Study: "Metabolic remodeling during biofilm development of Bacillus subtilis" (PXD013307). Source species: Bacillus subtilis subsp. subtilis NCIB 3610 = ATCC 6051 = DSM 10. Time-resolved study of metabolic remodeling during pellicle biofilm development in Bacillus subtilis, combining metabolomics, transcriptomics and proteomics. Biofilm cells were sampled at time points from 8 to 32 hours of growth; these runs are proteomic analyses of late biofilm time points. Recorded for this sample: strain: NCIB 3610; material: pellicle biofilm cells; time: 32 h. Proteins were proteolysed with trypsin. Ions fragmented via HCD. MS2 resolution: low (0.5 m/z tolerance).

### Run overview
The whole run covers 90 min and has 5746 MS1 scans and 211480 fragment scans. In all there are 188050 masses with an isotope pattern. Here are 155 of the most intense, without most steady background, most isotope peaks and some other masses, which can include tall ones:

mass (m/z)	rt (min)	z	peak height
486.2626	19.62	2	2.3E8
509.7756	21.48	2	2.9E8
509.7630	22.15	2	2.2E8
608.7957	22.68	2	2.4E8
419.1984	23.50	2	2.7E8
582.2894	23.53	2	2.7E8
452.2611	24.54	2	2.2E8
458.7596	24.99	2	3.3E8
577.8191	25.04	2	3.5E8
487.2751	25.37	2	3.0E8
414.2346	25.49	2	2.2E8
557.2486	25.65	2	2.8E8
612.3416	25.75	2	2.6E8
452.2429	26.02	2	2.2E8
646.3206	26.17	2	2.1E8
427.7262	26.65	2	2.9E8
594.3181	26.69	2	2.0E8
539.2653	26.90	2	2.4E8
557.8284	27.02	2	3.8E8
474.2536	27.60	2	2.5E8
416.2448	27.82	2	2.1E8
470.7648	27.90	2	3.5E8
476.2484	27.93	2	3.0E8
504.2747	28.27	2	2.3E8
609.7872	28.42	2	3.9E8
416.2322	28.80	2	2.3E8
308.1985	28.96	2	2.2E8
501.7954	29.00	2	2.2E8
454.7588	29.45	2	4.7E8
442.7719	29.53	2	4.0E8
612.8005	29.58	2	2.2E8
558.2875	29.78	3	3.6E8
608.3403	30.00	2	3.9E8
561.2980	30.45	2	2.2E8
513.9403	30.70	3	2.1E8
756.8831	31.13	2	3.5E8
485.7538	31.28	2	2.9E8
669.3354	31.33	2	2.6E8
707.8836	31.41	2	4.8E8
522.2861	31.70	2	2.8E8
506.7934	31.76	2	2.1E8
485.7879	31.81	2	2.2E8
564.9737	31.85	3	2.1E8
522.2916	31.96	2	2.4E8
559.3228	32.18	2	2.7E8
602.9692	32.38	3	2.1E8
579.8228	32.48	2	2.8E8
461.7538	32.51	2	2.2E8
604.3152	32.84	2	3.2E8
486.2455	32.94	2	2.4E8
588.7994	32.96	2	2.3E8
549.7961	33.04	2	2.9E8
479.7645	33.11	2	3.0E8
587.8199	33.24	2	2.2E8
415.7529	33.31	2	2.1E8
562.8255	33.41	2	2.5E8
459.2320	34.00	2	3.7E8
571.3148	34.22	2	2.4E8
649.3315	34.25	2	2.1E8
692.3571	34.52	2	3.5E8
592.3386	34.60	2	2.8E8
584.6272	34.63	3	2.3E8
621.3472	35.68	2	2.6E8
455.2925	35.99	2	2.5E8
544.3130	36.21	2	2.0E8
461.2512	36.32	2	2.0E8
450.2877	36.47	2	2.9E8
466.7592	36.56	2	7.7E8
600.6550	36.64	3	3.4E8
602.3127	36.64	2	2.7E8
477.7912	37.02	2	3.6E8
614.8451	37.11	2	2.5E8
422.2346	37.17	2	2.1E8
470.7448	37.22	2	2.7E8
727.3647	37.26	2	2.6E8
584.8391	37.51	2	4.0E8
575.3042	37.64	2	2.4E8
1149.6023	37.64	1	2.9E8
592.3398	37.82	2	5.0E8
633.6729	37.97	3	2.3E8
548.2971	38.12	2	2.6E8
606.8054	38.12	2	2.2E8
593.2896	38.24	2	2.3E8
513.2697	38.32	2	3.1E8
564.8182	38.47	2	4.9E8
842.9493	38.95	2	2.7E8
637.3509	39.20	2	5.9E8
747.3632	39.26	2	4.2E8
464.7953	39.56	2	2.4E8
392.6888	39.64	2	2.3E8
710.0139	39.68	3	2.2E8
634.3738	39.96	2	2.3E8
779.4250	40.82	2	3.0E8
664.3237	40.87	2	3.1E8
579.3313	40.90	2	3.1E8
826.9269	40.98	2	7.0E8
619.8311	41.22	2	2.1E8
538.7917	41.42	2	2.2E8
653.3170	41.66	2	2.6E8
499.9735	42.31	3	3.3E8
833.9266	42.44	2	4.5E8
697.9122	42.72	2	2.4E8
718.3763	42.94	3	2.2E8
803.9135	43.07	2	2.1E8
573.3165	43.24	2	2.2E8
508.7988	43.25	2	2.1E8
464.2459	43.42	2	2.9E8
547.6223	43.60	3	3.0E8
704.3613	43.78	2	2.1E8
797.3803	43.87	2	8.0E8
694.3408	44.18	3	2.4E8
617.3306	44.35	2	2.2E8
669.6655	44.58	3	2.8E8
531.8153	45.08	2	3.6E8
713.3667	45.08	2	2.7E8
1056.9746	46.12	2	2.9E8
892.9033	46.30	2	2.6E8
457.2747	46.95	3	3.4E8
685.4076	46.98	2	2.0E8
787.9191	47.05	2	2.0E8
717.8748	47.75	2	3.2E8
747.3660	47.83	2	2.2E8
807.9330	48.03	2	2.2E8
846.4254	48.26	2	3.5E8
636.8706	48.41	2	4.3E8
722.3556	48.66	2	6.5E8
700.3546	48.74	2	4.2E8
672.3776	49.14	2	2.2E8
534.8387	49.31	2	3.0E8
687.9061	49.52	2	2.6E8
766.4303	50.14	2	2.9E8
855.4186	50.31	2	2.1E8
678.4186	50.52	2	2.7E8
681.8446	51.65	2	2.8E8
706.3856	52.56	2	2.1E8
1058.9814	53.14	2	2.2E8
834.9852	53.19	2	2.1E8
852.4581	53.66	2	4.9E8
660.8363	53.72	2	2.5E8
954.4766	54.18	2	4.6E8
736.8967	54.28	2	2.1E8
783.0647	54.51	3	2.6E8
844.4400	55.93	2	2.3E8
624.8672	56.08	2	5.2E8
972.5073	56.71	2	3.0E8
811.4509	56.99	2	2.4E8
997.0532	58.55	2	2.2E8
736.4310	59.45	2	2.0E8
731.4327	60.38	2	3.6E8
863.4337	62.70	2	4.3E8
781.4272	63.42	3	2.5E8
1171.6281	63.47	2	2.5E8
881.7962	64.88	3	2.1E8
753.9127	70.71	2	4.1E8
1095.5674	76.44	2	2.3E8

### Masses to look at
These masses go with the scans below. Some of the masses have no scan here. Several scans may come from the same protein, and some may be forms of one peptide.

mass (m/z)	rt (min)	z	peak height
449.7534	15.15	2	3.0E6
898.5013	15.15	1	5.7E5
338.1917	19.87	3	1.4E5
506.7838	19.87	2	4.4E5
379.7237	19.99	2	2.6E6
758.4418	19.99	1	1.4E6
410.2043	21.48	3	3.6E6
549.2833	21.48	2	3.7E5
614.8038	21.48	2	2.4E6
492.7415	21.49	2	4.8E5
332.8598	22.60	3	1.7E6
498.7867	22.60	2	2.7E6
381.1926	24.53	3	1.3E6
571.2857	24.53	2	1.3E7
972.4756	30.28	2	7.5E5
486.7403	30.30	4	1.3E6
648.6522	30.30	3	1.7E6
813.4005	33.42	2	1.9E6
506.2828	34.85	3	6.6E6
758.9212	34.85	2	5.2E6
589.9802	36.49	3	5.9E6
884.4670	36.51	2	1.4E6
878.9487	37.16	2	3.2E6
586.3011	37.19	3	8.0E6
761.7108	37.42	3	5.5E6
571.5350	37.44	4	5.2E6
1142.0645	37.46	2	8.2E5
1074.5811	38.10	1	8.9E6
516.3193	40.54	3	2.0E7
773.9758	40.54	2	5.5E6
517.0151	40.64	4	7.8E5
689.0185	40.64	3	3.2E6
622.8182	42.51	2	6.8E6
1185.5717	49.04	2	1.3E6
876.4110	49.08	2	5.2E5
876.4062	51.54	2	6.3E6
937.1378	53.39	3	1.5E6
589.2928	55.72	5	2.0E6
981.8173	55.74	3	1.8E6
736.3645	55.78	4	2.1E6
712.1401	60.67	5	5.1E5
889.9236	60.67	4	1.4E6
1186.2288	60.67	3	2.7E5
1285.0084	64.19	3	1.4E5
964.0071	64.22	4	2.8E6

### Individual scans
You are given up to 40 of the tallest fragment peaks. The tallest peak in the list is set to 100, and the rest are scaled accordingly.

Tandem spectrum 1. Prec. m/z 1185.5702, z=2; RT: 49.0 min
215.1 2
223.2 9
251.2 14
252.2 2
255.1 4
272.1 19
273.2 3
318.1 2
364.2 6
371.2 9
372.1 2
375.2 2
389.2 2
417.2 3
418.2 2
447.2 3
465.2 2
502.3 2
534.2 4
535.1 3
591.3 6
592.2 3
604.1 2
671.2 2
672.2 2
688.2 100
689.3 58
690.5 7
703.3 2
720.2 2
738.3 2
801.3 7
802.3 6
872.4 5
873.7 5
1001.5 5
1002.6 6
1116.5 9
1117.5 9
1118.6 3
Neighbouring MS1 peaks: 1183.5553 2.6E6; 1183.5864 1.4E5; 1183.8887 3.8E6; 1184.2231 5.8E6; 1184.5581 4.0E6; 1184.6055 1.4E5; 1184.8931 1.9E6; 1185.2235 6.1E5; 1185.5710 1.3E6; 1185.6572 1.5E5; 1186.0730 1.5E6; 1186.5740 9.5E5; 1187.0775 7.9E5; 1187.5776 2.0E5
Candidate: SYLTSGEGC(cam)LSVDEAIPGYVPR - near certain, 99%
Fragment assignments: 272.1 y2, 371.2 y3, 688.2 y6, 801.3 y7, 872.4 y8, 1001.5 y9, 1116.5 y10, 251.2 b2, 364.2 b3, 465.2 b4, 738.3 b7, 255.1 y2-NH3, 447.2 b4-H2O, 720.2 b7-H2O, 223.2 a2, 372.1 y3 isotope, 689.3 y6 isotope

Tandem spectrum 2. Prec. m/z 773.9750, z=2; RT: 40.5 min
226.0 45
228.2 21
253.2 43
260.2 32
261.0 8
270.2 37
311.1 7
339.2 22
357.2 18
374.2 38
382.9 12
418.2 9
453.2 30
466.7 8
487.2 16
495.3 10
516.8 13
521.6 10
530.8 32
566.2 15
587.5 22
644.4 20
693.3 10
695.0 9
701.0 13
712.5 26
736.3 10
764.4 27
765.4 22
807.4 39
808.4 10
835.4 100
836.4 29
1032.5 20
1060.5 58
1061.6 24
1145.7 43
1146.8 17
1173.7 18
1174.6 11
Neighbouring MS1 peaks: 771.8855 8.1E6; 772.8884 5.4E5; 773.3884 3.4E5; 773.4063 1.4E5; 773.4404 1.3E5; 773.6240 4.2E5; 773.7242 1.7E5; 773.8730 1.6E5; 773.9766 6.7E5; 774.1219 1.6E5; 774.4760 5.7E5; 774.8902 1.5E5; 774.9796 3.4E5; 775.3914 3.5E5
Candidate: LRPGVGLAAPQINIK - near certain, 99%
Fragment assignments: 260.2 y2, 374.2 y3, 487.2 y4, 712.5 y6, 270.2 b2, 693.3 b7, 764.4 b8, 382.9 b8^2+, 835.4 b9, 418.2 b9^2+, 466.7 b10^2+, 1060.5 b11, 530.8 b11^2+, 1173.7 b12, 587.5 b12^2+, 644.4 b13^2+, 701.0 b14^2+, 357.2 y3-NH3, 253.2 b2-NH3, 339.2 a3, 495.3 a5, 836.4 b9 isotope, 1061.6 b11 isotope, 1174.6 b12 isotope

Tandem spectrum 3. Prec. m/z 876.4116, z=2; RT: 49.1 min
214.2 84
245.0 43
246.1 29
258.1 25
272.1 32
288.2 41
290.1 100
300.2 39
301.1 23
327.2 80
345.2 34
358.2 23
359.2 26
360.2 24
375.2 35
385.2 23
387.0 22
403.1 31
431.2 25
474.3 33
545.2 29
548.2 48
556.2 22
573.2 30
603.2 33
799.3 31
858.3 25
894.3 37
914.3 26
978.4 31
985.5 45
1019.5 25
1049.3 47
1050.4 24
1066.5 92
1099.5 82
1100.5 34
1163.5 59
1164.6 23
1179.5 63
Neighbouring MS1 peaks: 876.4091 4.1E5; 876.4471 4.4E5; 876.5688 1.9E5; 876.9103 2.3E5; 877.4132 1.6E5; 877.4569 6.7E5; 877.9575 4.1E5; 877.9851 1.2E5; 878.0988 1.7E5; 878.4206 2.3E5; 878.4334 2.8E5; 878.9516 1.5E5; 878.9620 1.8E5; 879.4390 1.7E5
Candidate: TGMLWNADM(ox)IEEVAR - near certain, 99%
Fragment assignments: 345.2 y3, 474.3 y4, 603.2 y5, 978.4 y8, 1049.3 y9, 1163.5 y10, 290.1 b3, 403.1 b4, 327.2 y3-H2O, 573.2 y10-H2O^2+, 272.1 b3-H2O, 385.2 b4-H2O, 1019.5 b9-NH3, 375.2 a4, 1050.4 y9 isotope, 1164.6 y10 isotope

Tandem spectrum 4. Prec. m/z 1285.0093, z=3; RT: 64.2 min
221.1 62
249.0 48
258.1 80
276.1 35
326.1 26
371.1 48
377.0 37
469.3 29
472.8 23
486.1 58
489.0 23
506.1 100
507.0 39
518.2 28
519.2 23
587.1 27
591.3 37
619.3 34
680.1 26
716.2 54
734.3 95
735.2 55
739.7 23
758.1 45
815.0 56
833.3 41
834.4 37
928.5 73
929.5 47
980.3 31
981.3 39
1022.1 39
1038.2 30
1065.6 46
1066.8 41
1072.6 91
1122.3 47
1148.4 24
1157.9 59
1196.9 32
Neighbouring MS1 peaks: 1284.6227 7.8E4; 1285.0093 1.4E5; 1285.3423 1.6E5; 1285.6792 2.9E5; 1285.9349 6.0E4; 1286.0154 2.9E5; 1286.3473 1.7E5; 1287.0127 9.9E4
Candidate: TFQELDVFGMSAITAVTAQNTLGVHGVHPLTVETLR - very likely, 90%
Fragment assignments: 518.2 y4, 928.5 y8, 1065.6 y9, 680.1 y12^2+, 1022.1 y19^2+, 249.0 b2, 377.0 b3, 506.1 b4, 619.3 b5, 734.3 b6, 833.3 b7, 980.3 b8, 489.0 b4-NH3, 221.1 a2, 1148.4 y22-H2O^2+ or y22-NH3^2+, 507.0 b4 isotope, 735.2 b6 isotope, 929.5 y8 isotope

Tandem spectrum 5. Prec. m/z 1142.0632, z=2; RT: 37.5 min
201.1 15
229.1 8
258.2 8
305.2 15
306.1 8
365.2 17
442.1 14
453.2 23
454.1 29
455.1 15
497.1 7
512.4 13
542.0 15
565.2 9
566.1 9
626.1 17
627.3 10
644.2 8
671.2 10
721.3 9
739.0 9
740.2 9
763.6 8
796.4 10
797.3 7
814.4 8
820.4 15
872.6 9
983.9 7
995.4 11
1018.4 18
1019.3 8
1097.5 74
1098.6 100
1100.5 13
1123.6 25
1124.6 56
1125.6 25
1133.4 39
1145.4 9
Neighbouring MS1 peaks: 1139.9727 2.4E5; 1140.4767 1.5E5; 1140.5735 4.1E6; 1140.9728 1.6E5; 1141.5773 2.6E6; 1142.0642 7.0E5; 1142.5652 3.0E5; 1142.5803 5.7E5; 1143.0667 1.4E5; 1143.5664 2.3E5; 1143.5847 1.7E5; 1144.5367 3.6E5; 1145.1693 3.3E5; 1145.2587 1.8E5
Candidate: EAVENTLGIGSGHGPTNHFAFK - very likely, 90%
Fragment assignments: 365.2 y3, 512.4 y4, 763.6 y6, 1018.4 y9, 820.4 y16^2+, 201.1 b2, 644.2 b6, 814.4 b8, 626.1 b6-H2O, 796.4 b8-H2O, 1133.4 precursor-H2O^2+, 1019.3 y9 isotope

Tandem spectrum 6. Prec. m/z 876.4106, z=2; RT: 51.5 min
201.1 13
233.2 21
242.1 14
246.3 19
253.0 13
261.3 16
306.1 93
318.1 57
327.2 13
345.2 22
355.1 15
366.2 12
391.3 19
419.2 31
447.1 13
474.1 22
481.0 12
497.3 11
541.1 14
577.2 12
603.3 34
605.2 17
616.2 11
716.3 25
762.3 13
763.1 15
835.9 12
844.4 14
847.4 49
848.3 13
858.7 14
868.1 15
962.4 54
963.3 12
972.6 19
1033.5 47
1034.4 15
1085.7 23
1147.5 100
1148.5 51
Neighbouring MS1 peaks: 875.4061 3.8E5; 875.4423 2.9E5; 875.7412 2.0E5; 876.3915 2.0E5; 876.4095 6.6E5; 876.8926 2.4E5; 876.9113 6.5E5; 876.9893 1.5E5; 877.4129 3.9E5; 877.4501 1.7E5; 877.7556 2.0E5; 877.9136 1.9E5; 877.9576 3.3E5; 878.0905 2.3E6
The same precursor as scan 3, but 2 min later. A modification may sit on another residue here, which would move the fragments between the two sites. Shared peaks include that scan's y3, y4 and y5.
Candidate: TGM(ox)LWNADMIEEVAR - near certain, 99%
Fragment assignments: 246.3 y2, 345.2 y3, 474.1 y4, 603.3 y5, 716.3 y6, 847.4 y7, 962.4 y8, 1033.5 y9, 1147.5 y10, 306.1 b3, 419.2 b4, 605.2 b5, 327.2 y3-H2O, 577.2 a5, 848.3 y7 isotope, 963.3 y8 isotope, 1034.4 y9 isotope, 1148.5 y10 isotope

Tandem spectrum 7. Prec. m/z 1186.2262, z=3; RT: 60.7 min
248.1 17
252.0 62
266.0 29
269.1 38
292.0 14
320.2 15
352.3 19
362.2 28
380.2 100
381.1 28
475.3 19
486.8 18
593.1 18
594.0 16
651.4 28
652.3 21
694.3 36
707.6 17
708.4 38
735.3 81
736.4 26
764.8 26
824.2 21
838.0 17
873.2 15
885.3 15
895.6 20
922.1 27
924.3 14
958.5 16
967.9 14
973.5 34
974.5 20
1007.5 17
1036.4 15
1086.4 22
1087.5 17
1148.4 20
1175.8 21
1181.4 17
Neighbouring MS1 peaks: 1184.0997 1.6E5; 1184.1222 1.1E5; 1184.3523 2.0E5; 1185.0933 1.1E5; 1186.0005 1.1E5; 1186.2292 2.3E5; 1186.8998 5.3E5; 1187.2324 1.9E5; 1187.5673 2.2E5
Candidate: GGHQPEDNHITDLLFDGSMFMQITHPYINTK - near certain, 99%
Fragment assignments: 248.1 y2, 362.2 y3, 475.3 y4, 735.3 y6, 973.5 y8, 1148.4 y29^3+, 252.0 b3, 380.2 b4, 486.8 b9^2+, 651.4 b12^2+, 838.0 b15^2+, 895.6 b16^2+, 924.3 b17^2+, 958.5 b18-H2O^2+, 381.1 b4 isotope, 736.4 y6 isotope, 974.5 y8 isotope

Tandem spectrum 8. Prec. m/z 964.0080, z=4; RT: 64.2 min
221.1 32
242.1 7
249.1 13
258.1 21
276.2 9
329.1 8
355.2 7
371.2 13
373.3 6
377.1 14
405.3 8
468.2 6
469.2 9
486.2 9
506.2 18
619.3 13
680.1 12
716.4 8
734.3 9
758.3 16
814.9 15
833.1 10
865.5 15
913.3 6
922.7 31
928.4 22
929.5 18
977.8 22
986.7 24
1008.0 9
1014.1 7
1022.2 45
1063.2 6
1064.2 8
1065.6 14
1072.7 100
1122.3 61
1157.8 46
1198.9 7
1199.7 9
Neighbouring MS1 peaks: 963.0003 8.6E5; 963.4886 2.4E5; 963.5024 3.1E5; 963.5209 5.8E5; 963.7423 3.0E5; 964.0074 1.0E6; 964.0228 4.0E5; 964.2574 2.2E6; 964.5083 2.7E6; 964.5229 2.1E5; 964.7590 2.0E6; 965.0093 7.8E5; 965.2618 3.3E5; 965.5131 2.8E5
Same neutral mass as scan 4, in a different charge state and at about the same time. Recurring here: that scan's b2, b3, b4, b5, b6, y8, y9 and y12^2+.
Candidate: TFQELDVFGMSAITAVTAQNTLGVHGVHPLTVETLR - very likely, 90%
Fragment assignments: 928.4 y8, 1065.6 y9, 680.1 y12^2+, 865.5 y16^2+, 249.1 b2, 377.1 b3, 506.2 b4, 619.3 b5, 734.3 b6, 371.2 y3-H2O, 716.4 b6-H2O, 221.1 a2

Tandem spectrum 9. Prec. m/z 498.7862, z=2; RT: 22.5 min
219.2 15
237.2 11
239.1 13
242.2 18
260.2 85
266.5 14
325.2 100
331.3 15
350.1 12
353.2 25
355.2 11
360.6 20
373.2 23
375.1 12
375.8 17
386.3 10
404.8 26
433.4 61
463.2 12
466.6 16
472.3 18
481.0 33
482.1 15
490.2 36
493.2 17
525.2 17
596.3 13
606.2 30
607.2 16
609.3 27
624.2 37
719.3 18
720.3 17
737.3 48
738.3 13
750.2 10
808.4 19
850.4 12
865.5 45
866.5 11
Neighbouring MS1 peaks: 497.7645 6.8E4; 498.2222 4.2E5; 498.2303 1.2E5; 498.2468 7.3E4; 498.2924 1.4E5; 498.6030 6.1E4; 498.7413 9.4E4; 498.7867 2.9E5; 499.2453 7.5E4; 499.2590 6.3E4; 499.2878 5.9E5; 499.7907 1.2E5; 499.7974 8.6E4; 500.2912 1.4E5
Candidate: MGAQHVIIK - near certain, 99%
Fragment assignments: 260.2 y2, 373.2 y3, 472.3 y4, 609.3 y5, 808.4 y7, 404.8 y7^2+, 865.5 y8, 433.4 y8^2+, 525.2 b5, 624.2 b6, 850.4 b8, 355.2 y3-H2O, 606.2 b6-H2O, 719.3 b7-H2O, 737.3 y6 or b7, 866.5 y8 isotope

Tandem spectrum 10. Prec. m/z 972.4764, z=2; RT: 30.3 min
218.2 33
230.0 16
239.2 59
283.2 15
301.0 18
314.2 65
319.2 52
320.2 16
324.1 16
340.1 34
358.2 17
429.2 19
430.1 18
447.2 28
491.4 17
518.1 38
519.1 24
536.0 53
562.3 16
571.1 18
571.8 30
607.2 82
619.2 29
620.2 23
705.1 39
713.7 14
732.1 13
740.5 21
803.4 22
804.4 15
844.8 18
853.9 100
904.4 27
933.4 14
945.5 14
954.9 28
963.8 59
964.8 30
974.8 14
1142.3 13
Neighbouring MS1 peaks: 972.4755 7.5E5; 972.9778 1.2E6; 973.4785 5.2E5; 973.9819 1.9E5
Candidate: HTHGTGC(cam)TFAAALTAQTAK - near certain, 99%
Fragment assignments: 218.2 y2, 319.2 y3, 447.2 y4, 518.1 y5, 619.2 y6, 803.4 y8, 945.5 y10, 853.9 y17^2+, 239.2 b2, 358.2 b3-H2O, 963.8 precursor-H2O^2+

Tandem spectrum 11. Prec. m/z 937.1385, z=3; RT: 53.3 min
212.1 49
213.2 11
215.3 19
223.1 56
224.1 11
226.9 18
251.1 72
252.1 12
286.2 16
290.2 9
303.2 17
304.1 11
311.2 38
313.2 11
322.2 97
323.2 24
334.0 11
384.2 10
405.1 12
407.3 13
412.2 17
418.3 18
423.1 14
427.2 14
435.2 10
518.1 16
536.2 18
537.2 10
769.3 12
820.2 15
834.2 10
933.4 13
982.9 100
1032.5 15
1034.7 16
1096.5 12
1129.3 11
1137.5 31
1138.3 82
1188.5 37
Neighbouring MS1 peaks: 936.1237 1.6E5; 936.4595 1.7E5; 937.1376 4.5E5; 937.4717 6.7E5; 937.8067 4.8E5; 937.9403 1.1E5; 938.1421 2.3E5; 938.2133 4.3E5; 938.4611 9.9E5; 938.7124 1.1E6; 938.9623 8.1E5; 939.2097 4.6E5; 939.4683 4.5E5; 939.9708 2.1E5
Candidate: SYAITPNVPEAETLTGMTISSLDDRK - near certain, 99%
Fragment assignments: 303.2 y2, 418.3 y3, 933.4 y8, 1034.7 y9, 769.3 y14^2+, 834.2 y15^2+, 982.9 y18^2+, 1032.5 y19^2+, 1137.5 y21^2+, 1188.5 y22^2+, 251.1 b2, 322.2 b3, 435.2 b4, 536.2 b5, 286.2 y2-NH3, 223.1 a2, 407.3 a4

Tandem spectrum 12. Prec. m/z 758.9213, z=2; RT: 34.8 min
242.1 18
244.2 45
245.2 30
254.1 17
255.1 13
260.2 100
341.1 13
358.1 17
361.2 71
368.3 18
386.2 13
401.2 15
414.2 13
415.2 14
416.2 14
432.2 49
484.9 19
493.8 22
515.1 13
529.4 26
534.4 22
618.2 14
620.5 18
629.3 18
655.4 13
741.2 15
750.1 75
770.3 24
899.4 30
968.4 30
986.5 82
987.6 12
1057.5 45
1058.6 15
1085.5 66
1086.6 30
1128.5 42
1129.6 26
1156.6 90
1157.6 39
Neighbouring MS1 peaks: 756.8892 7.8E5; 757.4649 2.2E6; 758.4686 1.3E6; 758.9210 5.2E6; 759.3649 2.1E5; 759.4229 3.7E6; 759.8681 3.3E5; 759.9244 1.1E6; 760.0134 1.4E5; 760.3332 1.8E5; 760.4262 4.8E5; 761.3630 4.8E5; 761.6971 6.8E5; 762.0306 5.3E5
Candidate: GGASLLRDESVATLK - near certain, 99%
Fragment assignments: 260.2 y2, 361.2 y3, 432.2 y4, 618.2 y6, 386.2 b5, 655.4 b7, 770.3 b8, 899.4 b9, 986.5 b10, 493.8 b10^2+, 1085.5 b11, 1156.6 b12, 629.3 b13^2+, 242.1 y2-H2O, 414.2 y4-H2O, 415.2 y4-NH3, 968.4 b10-H2O, 358.1 a5, 750.1 precursor-H2O^2+, 987.6 b10 isotope, 1086.6 b11 isotope, 1157.6 b12 isotope

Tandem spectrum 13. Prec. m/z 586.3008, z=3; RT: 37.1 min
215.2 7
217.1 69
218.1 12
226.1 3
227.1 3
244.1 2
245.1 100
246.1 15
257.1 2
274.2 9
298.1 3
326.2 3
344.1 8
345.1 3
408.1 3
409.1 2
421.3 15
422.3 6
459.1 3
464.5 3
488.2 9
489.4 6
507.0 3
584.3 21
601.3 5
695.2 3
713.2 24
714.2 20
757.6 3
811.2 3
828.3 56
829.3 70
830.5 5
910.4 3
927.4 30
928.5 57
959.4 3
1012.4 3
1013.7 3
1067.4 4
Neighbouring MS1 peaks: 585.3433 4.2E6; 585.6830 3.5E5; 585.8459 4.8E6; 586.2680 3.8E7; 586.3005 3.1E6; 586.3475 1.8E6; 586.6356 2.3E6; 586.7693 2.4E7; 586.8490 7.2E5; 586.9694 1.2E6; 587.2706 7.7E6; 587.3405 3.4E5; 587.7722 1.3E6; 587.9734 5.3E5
Candidate: ENPFKEPENAIAIER - very likely, 90%
Fragment assignments: 601.3 y5, 1012.4 y9, 507.0 y9^2+, 757.6 y13^2+, 244.1 b2, 584.3 y5-NH3, 226.1 b2-H2O, 1067.4 b9-H2O, 245.1 y4^2+ or b4^2+, 488.2 y4 or b4

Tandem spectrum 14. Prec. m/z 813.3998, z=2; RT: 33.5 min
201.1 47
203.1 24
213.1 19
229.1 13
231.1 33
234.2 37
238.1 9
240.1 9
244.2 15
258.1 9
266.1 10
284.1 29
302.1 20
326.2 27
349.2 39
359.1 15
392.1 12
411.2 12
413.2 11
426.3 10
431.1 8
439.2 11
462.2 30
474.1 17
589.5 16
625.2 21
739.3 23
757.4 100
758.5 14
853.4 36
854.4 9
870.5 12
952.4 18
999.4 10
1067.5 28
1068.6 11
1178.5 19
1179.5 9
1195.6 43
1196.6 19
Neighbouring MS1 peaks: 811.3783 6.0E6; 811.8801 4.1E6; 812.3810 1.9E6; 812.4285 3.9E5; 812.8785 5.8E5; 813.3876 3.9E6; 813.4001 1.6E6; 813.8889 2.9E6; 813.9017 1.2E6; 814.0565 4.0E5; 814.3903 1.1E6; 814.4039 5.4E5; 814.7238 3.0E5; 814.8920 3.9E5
Candidate: ETAEPVELPPTDAEK - near certain, 99%
Fragment assignments: 462.2 y4, 757.4 y7, 870.5 y8, 999.4 y9, 1195.6 y11, 231.1 b2, 302.1 b3, 431.1 b4, 258.1 y2-H2O, 853.4 y8-NH3, 589.5 y11-H2O^2+, 213.1 b2-H2O, 284.1 b3-H2O, 413.2 b4-H2O, 203.1 a2, 758.5 y7 isotope, 854.4 y8-NH3 isotope, 1196.6 y11 isotope

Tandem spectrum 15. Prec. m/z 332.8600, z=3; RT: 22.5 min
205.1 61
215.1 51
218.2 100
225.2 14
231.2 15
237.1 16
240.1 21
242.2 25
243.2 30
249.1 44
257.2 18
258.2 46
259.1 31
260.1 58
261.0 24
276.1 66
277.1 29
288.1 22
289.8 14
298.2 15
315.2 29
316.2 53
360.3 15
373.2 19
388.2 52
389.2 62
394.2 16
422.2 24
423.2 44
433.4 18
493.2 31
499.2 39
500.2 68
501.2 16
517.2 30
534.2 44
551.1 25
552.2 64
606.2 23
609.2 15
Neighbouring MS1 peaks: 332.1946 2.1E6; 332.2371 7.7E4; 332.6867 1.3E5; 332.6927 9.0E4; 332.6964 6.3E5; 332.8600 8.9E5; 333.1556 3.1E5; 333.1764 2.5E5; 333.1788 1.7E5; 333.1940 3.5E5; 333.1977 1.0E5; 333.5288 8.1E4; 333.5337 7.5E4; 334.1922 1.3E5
Same neutral mass as scan 9, at another charge and at about the same time. Recurring here: that scan's y3, y5 and y8^2+.
Candidate: MGAQHVIIK - very likely, 90%
Fragment assignments: 373.2 y3, 237.1 y4^2+, 609.2 y5, 433.4 y8^2+, 388.2 b4, 242.2 y2-H2O or b3-H2O, 260.1 y2 or b3

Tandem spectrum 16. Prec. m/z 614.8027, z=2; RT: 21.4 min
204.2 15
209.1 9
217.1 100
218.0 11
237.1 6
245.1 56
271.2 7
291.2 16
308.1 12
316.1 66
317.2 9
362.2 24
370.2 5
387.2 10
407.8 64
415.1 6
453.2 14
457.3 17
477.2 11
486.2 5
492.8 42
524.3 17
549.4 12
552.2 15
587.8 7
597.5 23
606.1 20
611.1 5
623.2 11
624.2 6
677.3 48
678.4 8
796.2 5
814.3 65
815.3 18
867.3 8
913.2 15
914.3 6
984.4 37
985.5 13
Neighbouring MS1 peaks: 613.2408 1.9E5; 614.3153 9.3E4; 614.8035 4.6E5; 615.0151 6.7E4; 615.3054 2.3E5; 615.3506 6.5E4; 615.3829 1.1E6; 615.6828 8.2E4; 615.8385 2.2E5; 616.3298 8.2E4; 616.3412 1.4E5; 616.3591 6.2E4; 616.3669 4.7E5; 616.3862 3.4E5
Candidate: MIAVHAEDASGK - near certain, 99%
Fragment assignments: 204.2 y2, 291.2 y3, 362.2 y4, 477.2 y5, 677.3 y7, 814.3 y8, 407.8 y8^2+, 913.2 y9, 457.3 y9^2+, 984.4 y10, 492.8 y10^2+, 549.4 y11^2+, 245.1 b2, 316.1 b3, 415.1 b4, 552.2 b5, 623.2 b6, 867.3 b8, 796.2 y8-H2O, 217.1 a2, 387.2 a4, 524.3 a5, 678.4 y7 isotope, 815.3 y8 isotope, 914.3 y9 isotope, 985.5 y10 isotope

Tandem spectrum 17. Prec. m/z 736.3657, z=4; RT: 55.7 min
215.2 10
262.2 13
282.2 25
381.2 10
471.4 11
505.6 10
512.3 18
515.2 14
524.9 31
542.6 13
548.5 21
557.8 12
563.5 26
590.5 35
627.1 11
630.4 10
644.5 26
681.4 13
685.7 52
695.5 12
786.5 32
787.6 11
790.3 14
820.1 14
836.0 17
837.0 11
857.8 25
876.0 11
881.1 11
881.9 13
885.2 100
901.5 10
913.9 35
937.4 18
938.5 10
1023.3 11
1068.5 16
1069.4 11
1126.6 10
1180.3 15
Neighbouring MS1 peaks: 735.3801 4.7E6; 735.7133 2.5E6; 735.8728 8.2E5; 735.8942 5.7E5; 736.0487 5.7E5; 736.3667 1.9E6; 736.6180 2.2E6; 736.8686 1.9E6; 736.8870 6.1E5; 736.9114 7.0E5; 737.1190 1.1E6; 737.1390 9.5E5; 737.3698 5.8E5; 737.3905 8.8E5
Candidate: GFPAIVFQHEIDHLNGVMFYDHIDK - near certain, 99%
Fragment assignments: 262.2 y2, 512.3 y4, 627.1 y5, 790.3 y6, 937.4 y7, 1068.5 y8, 820.1 y20^3+, 857.8 y21^3+, 913.9 y23^3+, 1126.6 b10, 938.5 y7 isotope, 1069.4 y8 isotope

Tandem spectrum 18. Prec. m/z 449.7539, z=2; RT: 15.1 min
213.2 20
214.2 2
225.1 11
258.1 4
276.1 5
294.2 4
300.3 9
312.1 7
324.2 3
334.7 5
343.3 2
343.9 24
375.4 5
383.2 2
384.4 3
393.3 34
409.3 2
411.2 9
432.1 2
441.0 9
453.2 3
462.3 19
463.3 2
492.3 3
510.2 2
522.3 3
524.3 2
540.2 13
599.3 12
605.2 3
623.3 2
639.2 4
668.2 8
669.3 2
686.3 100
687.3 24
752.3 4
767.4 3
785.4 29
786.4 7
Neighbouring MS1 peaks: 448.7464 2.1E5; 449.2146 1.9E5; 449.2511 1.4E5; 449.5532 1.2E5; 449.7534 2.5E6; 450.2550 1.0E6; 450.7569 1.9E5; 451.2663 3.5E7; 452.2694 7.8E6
Candidate: IVSHSVEK - near certain, 99%
Fragment assignments: 276.1 y2, 462.3 y4, 599.3 y5, 686.3 y6, 343.9 y6^2+, 785.4 y7, 393.3 y7^2+, 213.2 b2, 524.3 b5, 623.3 b6, 752.3 b7, 258.1 y2-H2O, 668.2 y6-H2O, 767.4 y7-H2O, 605.2 b6-H2O, 300.3 b3 or y5^2+, 441.0 precursor-H2O^2+, 463.3 y4 isotope, 687.3 y6 isotope, 786.4 y7 isotope

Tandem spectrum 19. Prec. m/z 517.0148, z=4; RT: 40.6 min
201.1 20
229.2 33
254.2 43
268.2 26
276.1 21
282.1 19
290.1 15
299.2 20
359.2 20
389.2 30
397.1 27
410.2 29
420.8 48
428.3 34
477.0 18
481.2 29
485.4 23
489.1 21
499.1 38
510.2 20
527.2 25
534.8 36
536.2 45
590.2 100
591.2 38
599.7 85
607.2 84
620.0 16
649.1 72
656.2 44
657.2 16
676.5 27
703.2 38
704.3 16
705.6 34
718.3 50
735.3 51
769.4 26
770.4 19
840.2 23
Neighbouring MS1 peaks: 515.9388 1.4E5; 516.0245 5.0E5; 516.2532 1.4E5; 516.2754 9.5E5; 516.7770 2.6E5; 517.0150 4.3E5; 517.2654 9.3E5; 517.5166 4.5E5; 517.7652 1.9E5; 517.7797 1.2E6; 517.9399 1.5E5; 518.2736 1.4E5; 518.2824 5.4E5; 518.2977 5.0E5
Candidate: KMPAVELVEVEHLGNEDR - near certain, 99%
Fragment assignments: 290.1 y2, 590.2 y5, 703.2 y6, 840.2 y7, 420.8 y7^2+, 485.4 y8^2+, 534.8 y9^2+, 599.7 y10^2+, 649.1 y11^2+, 705.6 y12^2+, 428.3 b4, 527.2 b5, 656.2 b6, 769.4 b7, 499.1 b9^2+, 410.2 b4-H2O, 510.2 b5-NH3, 591.2 y5 isotope, 657.2 b6 isotope, 704.3 y6 isotope

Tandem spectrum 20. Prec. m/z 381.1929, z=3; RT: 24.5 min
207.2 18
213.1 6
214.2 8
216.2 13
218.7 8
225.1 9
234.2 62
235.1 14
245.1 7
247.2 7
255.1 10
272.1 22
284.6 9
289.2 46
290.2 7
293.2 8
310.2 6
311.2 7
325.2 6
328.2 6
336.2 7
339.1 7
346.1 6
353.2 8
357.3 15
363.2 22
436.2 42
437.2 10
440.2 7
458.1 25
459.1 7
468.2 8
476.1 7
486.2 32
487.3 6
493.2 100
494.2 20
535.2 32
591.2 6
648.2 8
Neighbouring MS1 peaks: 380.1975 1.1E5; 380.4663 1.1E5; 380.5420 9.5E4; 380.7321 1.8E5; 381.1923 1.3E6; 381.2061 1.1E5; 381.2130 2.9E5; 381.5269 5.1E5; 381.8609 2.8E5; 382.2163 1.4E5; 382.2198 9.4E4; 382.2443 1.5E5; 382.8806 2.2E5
Candidate: KIDEYGFNR - near certain, 99%
Fragment assignments: 289.2 y2, 436.2 y3, 218.7 y3^2+, 493.2 y4, 247.2 y4^2+, 357.3 b3, 486.2 b4, 325.2 b5^2+, 272.1 y2-NH3, 225.1 b2-NH3, 339.1 b3-H2O, 468.2 b4-H2O, 214.2 a2, 437.2 y3 isotope, 487.3 b4 isotope, 494.2 y4 isotope

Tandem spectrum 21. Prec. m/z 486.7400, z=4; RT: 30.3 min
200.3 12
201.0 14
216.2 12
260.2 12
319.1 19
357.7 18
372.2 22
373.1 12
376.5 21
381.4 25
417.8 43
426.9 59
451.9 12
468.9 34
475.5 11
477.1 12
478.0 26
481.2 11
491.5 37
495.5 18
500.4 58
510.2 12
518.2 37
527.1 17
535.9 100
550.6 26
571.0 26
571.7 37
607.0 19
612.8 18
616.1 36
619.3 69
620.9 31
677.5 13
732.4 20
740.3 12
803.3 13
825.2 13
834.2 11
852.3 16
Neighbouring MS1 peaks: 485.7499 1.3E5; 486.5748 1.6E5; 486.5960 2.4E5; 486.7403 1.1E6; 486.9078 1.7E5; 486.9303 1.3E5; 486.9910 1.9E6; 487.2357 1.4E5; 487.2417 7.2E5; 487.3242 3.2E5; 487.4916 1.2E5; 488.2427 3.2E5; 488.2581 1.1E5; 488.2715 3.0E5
The same neutral mass as scan 10, in a different charge state and at about the same time. Shared peaks include that scan's y3, y5, y6 and y8.
Candidate: HTHGTGC(cam)TFAAALTAQTAK - near certain, 99%
Fragment assignments: 319.1 y3, 518.2 y5, 619.3 y6, 732.4 y7, 803.3 y8, 677.5 y13^2+, 852.3 b8, 426.9 b8^2+, 500.4 b9^2+, 535.9 b10^2+, 571.7 b11^2+, 381.4 b11^3+, 607.0 b12^2+, 201.0 y2-NH3, 834.2 b8-H2O, 740.3 b15-H2O^2+

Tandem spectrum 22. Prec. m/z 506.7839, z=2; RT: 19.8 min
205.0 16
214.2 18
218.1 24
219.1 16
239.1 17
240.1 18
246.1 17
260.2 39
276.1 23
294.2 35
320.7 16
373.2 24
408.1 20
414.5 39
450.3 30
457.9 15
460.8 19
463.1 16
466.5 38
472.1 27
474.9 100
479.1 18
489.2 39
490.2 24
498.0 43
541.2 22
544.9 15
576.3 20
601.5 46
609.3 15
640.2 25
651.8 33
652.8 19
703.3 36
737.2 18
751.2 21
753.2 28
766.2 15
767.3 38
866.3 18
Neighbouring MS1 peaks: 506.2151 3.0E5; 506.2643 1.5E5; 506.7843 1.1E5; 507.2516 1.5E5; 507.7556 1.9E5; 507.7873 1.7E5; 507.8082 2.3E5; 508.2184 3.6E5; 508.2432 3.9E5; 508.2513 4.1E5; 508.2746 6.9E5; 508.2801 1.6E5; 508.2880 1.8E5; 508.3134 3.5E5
Compared with scan 9, the neutral mass is about 16.00 Da heavier. Recurring here: scan 9's y2, y3, y4 and y5. Moved by the same mass: that scan's b5 to 541.2, b6 to 640.2, b8 to 866.3.
Candidate: M(ox)GAQHVIIK - near certain, 99%
Fragment assignments: 260.2 y2, 373.2 y3, 472.1 y4, 609.3 y5, 737.2 y6, 205.0 b2, 276.1 b3, 541.2 b5, 640.2 b6, 320.7 b6^2+, 753.2 b7, 866.3 b8, 498.0 precursor-H2O^2+

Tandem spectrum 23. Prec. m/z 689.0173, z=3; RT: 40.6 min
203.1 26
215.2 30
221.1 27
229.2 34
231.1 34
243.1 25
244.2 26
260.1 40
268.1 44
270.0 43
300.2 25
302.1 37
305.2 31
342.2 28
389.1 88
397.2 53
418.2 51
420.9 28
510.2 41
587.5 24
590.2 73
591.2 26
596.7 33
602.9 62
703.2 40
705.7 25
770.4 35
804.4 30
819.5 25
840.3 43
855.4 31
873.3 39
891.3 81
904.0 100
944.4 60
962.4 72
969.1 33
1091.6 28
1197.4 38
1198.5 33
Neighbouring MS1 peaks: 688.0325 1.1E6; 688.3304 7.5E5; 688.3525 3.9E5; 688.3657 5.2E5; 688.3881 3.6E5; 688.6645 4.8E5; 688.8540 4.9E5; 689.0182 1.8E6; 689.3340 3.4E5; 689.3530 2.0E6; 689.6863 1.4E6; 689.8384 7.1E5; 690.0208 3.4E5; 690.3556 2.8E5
The same neutral mass as scan 19, in a different charge state and at about the same time. The peaks in common include scan 19's y5, y6, y7, y7^2+ and y12^2+.
Candidate: KMPAVELVEVEHLGNEDR - near certain, 99%
Fragment assignments: 590.2 y5, 703.2 y6, 840.3 y7, 420.9 y7^2+, 1197.4 y10, 705.7 y12^2+, 819.5 y14^2+, 855.4 y15^2+, 602.9 y16^3+, 969.1 y17^2+, 260.1 b2, 243.1 b2-NH3, 591.2 y5 isotope, 1198.5 y10 isotope

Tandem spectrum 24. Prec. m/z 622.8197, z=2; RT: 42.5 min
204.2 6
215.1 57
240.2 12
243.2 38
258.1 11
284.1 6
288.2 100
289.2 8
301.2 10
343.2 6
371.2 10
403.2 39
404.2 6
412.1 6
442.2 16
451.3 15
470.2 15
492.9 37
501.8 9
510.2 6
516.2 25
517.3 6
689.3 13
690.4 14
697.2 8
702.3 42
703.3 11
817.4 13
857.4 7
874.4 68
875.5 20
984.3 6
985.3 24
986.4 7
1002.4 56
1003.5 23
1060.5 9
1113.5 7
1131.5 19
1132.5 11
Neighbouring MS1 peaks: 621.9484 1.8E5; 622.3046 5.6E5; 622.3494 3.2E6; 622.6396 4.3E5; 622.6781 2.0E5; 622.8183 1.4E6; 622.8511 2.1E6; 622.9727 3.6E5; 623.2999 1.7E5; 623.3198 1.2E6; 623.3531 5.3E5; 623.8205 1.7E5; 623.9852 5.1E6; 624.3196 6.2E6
Candidate: IEQGDWIDLR - near certain, 99%
Fragment assignments: 288.2 y2, 403.2 y3, 516.2 y4, 702.3 y5, 817.4 y6, 874.4 y7, 1002.4 y8, 501.8 y8^2+, 1131.5 y9, 243.2 b2, 371.2 b3, 857.4 y7-NH3, 984.3 y8-H2O, 985.3 y8-NH3, 492.9 y8-H2O^2+, 1113.5 y9-H2O, 215.1 a2, 343.2 a3, 404.2 y3 isotope, 517.3 y4 isotope, 703.3 y5 isotope, 875.5 y7 isotope, 986.4 y8-NH3 isotope, 1003.5 y8 isotope, 1132.5 y9 isotope

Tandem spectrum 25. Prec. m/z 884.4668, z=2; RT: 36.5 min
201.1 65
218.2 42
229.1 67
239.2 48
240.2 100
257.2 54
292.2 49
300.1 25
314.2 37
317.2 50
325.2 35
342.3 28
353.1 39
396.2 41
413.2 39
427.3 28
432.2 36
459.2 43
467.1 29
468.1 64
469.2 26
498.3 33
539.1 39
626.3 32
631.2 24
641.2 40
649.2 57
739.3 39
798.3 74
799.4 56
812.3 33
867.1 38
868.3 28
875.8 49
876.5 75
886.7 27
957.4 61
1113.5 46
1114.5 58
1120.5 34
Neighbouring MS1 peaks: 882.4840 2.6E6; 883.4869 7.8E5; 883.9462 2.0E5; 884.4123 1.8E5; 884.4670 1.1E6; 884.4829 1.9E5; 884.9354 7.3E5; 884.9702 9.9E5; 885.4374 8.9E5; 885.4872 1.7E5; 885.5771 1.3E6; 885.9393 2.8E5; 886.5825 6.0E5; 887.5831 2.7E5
Candidate: QQIDAVAEDLRPDAVK - very likely, 90%
Fragment assignments: 317.2 y3, 432.2 y4, 798.3 y7, 1113.5 y10, 257.2 b2, 300.1 y3-NH3, 239.2 b2-H2O, 353.1 b3-NH3, 467.1 b4-H2O, 468.1 b4-NH3, 539.1 b5-NH3, 229.1 a2, 342.3 a3, 875.8 precursor-H2O^2+, 469.2 b4-NH3 isotope

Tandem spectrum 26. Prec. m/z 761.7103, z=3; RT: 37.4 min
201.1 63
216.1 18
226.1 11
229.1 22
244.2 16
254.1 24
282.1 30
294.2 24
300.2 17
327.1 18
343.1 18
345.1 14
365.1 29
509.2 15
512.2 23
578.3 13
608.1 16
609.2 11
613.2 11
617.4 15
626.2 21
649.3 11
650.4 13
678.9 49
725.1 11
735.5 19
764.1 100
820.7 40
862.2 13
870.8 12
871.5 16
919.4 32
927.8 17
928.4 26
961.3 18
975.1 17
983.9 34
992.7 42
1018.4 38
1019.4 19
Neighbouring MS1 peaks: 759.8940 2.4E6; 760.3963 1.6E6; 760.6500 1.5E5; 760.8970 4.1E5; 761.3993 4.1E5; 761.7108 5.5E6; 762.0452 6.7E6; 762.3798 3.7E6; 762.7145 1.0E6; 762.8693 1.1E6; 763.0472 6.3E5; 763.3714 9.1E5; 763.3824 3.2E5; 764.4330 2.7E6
The same neutral mass as scan 5, in a different charge state and at about the same time. Recurring here: that scan's b2, y3, y4, y9 and y16^2+.
Candidate: EAVENTLGIGSGHGPTNHFAFK - near certain, 99%
Fragment assignments: 294.2 y2, 365.1 y3, 512.2 y4, 649.3 y5, 961.3 y8, 1018.4 y9, 578.3 y10^2+, 650.4 y12^2+, 678.9 y13^2+, 735.5 y14^2+, 764.1 y15^2+, 820.7 y16^2+, 870.8 y17^2+, 928.4 y18^2+, 992.7 y19^2+, 201.1 b2, 300.2 b3, 282.1 b3-H2O, 626.2 b6-H2O, 1019.4 y9 isotope

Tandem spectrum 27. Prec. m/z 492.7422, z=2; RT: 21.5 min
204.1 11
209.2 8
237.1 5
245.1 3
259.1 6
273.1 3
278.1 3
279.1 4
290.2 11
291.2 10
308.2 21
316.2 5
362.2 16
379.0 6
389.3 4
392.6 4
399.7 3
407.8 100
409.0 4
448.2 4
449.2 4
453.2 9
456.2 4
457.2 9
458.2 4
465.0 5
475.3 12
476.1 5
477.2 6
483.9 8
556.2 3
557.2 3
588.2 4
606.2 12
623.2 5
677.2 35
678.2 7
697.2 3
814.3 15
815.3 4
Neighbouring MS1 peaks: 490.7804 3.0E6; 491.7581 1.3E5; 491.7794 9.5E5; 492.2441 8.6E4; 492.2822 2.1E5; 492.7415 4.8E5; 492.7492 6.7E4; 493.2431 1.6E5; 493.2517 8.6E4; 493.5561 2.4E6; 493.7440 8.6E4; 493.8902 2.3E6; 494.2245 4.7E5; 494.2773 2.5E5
Against scan 16, this peptide measures about 244.12 Da lighter. The two peak together, so the shorter may have broken off the longer in the ion source. Shared peaks include scan 16's y2, y4, y5, y7, y8, y8^2+ and y9^2+. Shifted by that mass: scan 16's b5 to 308.2 (b3 here), b6 to 379.0 (b4 here), b8 to 623.2 (b6 here).
Candidate: AVHAEDASGK - near certain, 99%
Fragment assignments: 204.1 y2, 362.2 y4, 477.2 y5, 606.2 y6, 677.2 y7, 814.3 y8, 407.8 y8^2+, 457.2 y9^2+, 308.2 b3, 379.0 b4, 623.2 b6, 273.1 y3-H2O, 588.2 y6-H2O, 290.2 b3-H2O, 483.9 precursor-H2O^2+, 678.2 y7 isotope, 815.3 y8 isotope

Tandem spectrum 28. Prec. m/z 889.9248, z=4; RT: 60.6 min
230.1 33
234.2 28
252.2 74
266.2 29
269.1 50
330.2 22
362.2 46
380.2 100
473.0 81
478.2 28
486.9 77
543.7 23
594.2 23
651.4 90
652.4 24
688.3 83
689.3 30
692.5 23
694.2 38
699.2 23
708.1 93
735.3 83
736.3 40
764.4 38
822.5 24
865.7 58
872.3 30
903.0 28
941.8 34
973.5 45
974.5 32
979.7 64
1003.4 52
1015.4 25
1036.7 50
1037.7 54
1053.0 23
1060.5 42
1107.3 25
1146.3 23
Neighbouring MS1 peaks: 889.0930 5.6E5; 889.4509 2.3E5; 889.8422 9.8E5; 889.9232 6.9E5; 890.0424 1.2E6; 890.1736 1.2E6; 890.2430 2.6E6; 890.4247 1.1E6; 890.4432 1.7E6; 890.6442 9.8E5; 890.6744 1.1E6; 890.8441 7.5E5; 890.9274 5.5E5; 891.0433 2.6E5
The same neutral mass as scan 7, in a different charge state and at about the same time. Shared peaks include that scan's b3, b4, b9^2+, b12^2+, y3, y6 and y8.
Candidate: GGHQPEDNHITDLLFDGSMFMQITHPYINTK - very likely, 90%
Fragment assignments: 362.2 y3, 735.3 y6, 872.3 y7, 973.5 y8, 1015.4 y17^2+, 252.2 b3, 380.2 b4, 486.9 b9^2+, 594.2 b11^2+, 651.4 b12^2+, 708.1 b13^2+, 764.4 b14^2+, 234.2 b3-H2O, 543.7 y9^2+ or b10^2+, 941.8 y16^2+ or b25^3+, 736.3 y6 isotope, 974.5 y8 isotope

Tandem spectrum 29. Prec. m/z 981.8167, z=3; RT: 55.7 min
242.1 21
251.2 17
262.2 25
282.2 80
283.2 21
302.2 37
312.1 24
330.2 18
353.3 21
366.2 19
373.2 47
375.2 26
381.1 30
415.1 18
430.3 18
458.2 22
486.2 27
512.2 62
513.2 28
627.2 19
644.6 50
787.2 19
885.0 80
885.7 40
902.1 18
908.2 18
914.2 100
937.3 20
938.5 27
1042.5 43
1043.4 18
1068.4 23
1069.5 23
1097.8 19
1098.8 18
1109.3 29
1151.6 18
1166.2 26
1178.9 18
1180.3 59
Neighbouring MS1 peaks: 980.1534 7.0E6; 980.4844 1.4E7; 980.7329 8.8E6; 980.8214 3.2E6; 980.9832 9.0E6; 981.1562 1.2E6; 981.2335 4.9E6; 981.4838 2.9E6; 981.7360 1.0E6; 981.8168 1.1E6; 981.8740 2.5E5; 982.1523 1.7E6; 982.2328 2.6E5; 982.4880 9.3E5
Compared with scan 17, this peptide measures about 0.99 Da heavier. The peaks in common include that scan's y2, y4, y5, y7, y8 and y23^3+.
Candidate: GFPAIVFQHEIDHLN(deam)GVMFYDHIDK - likely, 65%; GFPAIVFQHEIDHLNGVMFYDHIDK at M+1 - long shot, 20%
Fragment assignments for the first candidate: 262.2 y2, 375.2 y3, 512.2 y4, 627.2 y5, 937.3 y7, 1068.4 y8, 1042.5 y17^2+, 1180.3 y19^2+, 914.2 y23^3+, 302.2 b3, 373.2 b4, 486.2 b5, 938.5 b17^2+, 513.2 y4 isotope

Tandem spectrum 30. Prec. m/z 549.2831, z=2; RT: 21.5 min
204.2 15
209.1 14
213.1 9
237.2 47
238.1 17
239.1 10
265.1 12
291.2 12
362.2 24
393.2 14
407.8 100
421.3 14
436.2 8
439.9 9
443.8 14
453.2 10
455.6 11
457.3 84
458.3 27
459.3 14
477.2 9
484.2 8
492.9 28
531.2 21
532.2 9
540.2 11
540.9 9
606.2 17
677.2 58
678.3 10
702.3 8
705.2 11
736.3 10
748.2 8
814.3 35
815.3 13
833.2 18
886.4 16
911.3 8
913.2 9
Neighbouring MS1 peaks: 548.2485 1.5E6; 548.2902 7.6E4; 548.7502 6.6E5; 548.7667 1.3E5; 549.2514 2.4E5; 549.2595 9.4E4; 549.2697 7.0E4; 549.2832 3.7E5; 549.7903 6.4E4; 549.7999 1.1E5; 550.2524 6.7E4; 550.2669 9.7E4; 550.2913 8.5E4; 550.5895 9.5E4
Relative to scan 27, the neutral mass is about 113.08 Da heavier. The two peak together, so the shorter may have broken off the longer in the ion source. Recurring here: that scan's y2, y4, y5, y6, y7, y8, y8^2+ and y9^2+. Shifted by that mass: that scan's b3 to 421.3 (b4 here), b6 to 736.3 (b7 here).
Candidate: IAVHAEDASGK - near certain, 99%
Fragment assignments: 204.2 y2, 291.2 y3, 362.2 y4, 477.2 y5, 606.2 y6, 677.2 y7, 814.3 y8, 407.8 y8^2+, 457.3 y9^2+, 492.9 y10^2+, 421.3 b4, 736.3 b7, 393.2 a4, 540.2 precursor-H2O^2+, 678.3 y7 isotope, 815.3 y8 isotope

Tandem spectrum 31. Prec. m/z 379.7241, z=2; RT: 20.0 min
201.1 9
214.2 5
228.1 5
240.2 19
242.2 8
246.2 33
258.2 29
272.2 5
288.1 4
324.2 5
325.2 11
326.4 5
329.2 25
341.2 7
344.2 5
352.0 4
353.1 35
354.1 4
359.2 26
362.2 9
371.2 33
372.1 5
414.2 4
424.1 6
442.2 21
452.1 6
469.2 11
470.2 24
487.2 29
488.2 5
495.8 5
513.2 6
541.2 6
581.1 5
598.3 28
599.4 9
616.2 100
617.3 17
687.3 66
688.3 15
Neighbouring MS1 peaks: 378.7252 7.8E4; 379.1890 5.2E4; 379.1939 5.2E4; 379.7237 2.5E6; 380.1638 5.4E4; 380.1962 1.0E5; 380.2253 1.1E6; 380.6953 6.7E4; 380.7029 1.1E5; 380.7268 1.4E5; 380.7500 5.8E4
Candidate: AAEQLVK - near certain, 99%
Fragment assignments: 246.2 y2, 359.2 y3, 487.2 y4, 616.2 y5, 687.3 y6, 344.2 y6^2+, 272.2 b3, 513.2 b5, 228.1 y2-H2O, 341.2 y3-H2O, 469.2 y4-H2O, 470.2 y4-NH3, 598.3 y5-H2O, 488.2 y4 isotope, 599.4 y5-H2O isotope, 617.3 y5 isotope, 688.3 y6 isotope

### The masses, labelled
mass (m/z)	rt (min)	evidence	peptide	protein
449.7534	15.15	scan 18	IVSHSVEK	defB
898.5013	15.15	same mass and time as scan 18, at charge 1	IVSHSVEK	defB
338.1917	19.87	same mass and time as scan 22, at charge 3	M(ox)GAQHVIIK	thiD
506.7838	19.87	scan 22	M(ox)GAQHVIIK	thiD
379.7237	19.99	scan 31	AAEQLVK	thiD
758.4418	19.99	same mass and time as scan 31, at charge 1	AAEQLVK	thiD
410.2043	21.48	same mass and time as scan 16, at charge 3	MIAVHAEDASGK	defB
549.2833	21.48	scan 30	IAVHAEDASGK	defB
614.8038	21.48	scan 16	MIAVHAEDASGK	defB
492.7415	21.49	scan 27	AVHAEDASGK	defB
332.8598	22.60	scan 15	MGAQHVIIK	thiD
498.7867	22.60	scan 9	MGAQHVIIK	thiD
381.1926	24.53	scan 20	KIDEYGFNR	thiD
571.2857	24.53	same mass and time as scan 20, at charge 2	KIDEYGFNR	thiD
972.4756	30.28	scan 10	HTHGTGC(cam)TFAAALTAQTAK	thiD
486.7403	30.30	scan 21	HTHGTGC(cam)TFAAALTAQTAK	thiD
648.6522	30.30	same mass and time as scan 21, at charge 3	HTHGTGC(cam)TFAAALTAQTAK	thiD
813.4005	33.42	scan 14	ETAEPVELPPTDAEK	defB
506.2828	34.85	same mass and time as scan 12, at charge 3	GGASLLRDESVATLK	thiD
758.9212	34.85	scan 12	GGASLLRDESVATLK	thiD
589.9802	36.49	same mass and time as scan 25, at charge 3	QQIDAVAEDLRPDAVK	thiD
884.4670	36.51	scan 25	QQIDAVAEDLRPDAVK	thiD
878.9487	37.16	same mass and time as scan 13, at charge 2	ENPFKEPENAIAIER	defB
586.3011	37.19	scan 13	ENPFKEPENAIAIER	defB
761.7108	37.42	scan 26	EAVENTLGIGSGHGPTNHFAFK	thiD
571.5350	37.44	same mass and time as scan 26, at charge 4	EAVENTLGIGSGHGPTNHFAFK	thiD
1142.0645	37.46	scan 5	EAVENTLGIGSGHGPTNHFAFK	thiD
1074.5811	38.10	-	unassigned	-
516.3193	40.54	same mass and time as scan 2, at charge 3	LRPGVGLAAPQINIK	defB
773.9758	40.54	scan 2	LRPGVGLAAPQINIK	defB
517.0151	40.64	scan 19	KMPAVELVEVEHLGNEDR	yncF
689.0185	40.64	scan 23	KMPAVELVEVEHLGNEDR	yncF
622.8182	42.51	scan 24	IEQGDWIDLR	yncF
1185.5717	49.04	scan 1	SYLTSGEGC(cam)LSVDEAIPGYVPR	defB
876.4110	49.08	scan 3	TGMLWNADM(ox)IEEVAR	thiD
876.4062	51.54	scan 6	TGM(ox)LWNADMIEEVAR	thiD
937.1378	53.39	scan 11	SYAITPNVPEAETLTGMTISSLDDRK	thiD
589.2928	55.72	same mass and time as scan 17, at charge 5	GFPAIVFQHEIDHLNGVMFYDHIDK	defB
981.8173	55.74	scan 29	GFPAIVFQHEIDHLN(deam)GVMFYDHIDK (modification uncertain)	defB
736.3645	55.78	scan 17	GFPAIVFQHEIDHLNGVMFYDHIDK	defB
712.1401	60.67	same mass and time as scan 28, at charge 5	GGHQPEDNHITDLLFDGSMFMQITHPYINTK	thiD
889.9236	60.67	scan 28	GGHQPEDNHITDLLFDGSMFMQITHPYINTK	thiD
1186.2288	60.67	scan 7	GGHQPEDNHITDLLFDGSMFMQITHPYINTK	thiD
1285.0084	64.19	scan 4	TFQELDVFGMSAITAVTAQNTLGVHGVHPLTVETLR	thiD
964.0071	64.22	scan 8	TFQELDVFGMSAITAVTAQNTLGVHGVHPLTVETLR	thiD

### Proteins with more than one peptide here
- Scans 1, 2, 13, 14, 16, 17, 18, 27, 29 and 30: 9 peptides of Peptide deformylase 2 (defB, Q45495). These scans cover residues 17-31, 55-69, 72-83, 94-123 and 145-184 of its 184 residues.
- Scans 3, 4, 5, 6, 7, 8, 9, 10, 11, 12, 15, 20, 21, 22, 25, 26, 28 and 31: 11 peptides of Hydroxymethylpyrimidine/phosphomethylpyrimidine kinase (thiD, O31620). These scans cover residues 26-101, 112-126, 133-158, 160-225 and 242-263 of its 271 residues.
- Scans 19, 23 and 24: 2 peptides of Deoxyuridine 5'-triphosphate nucleotidohydrolase YncF (yncF, O31801). These scans cover residues 20-29 and 118-135 of its 144 residues.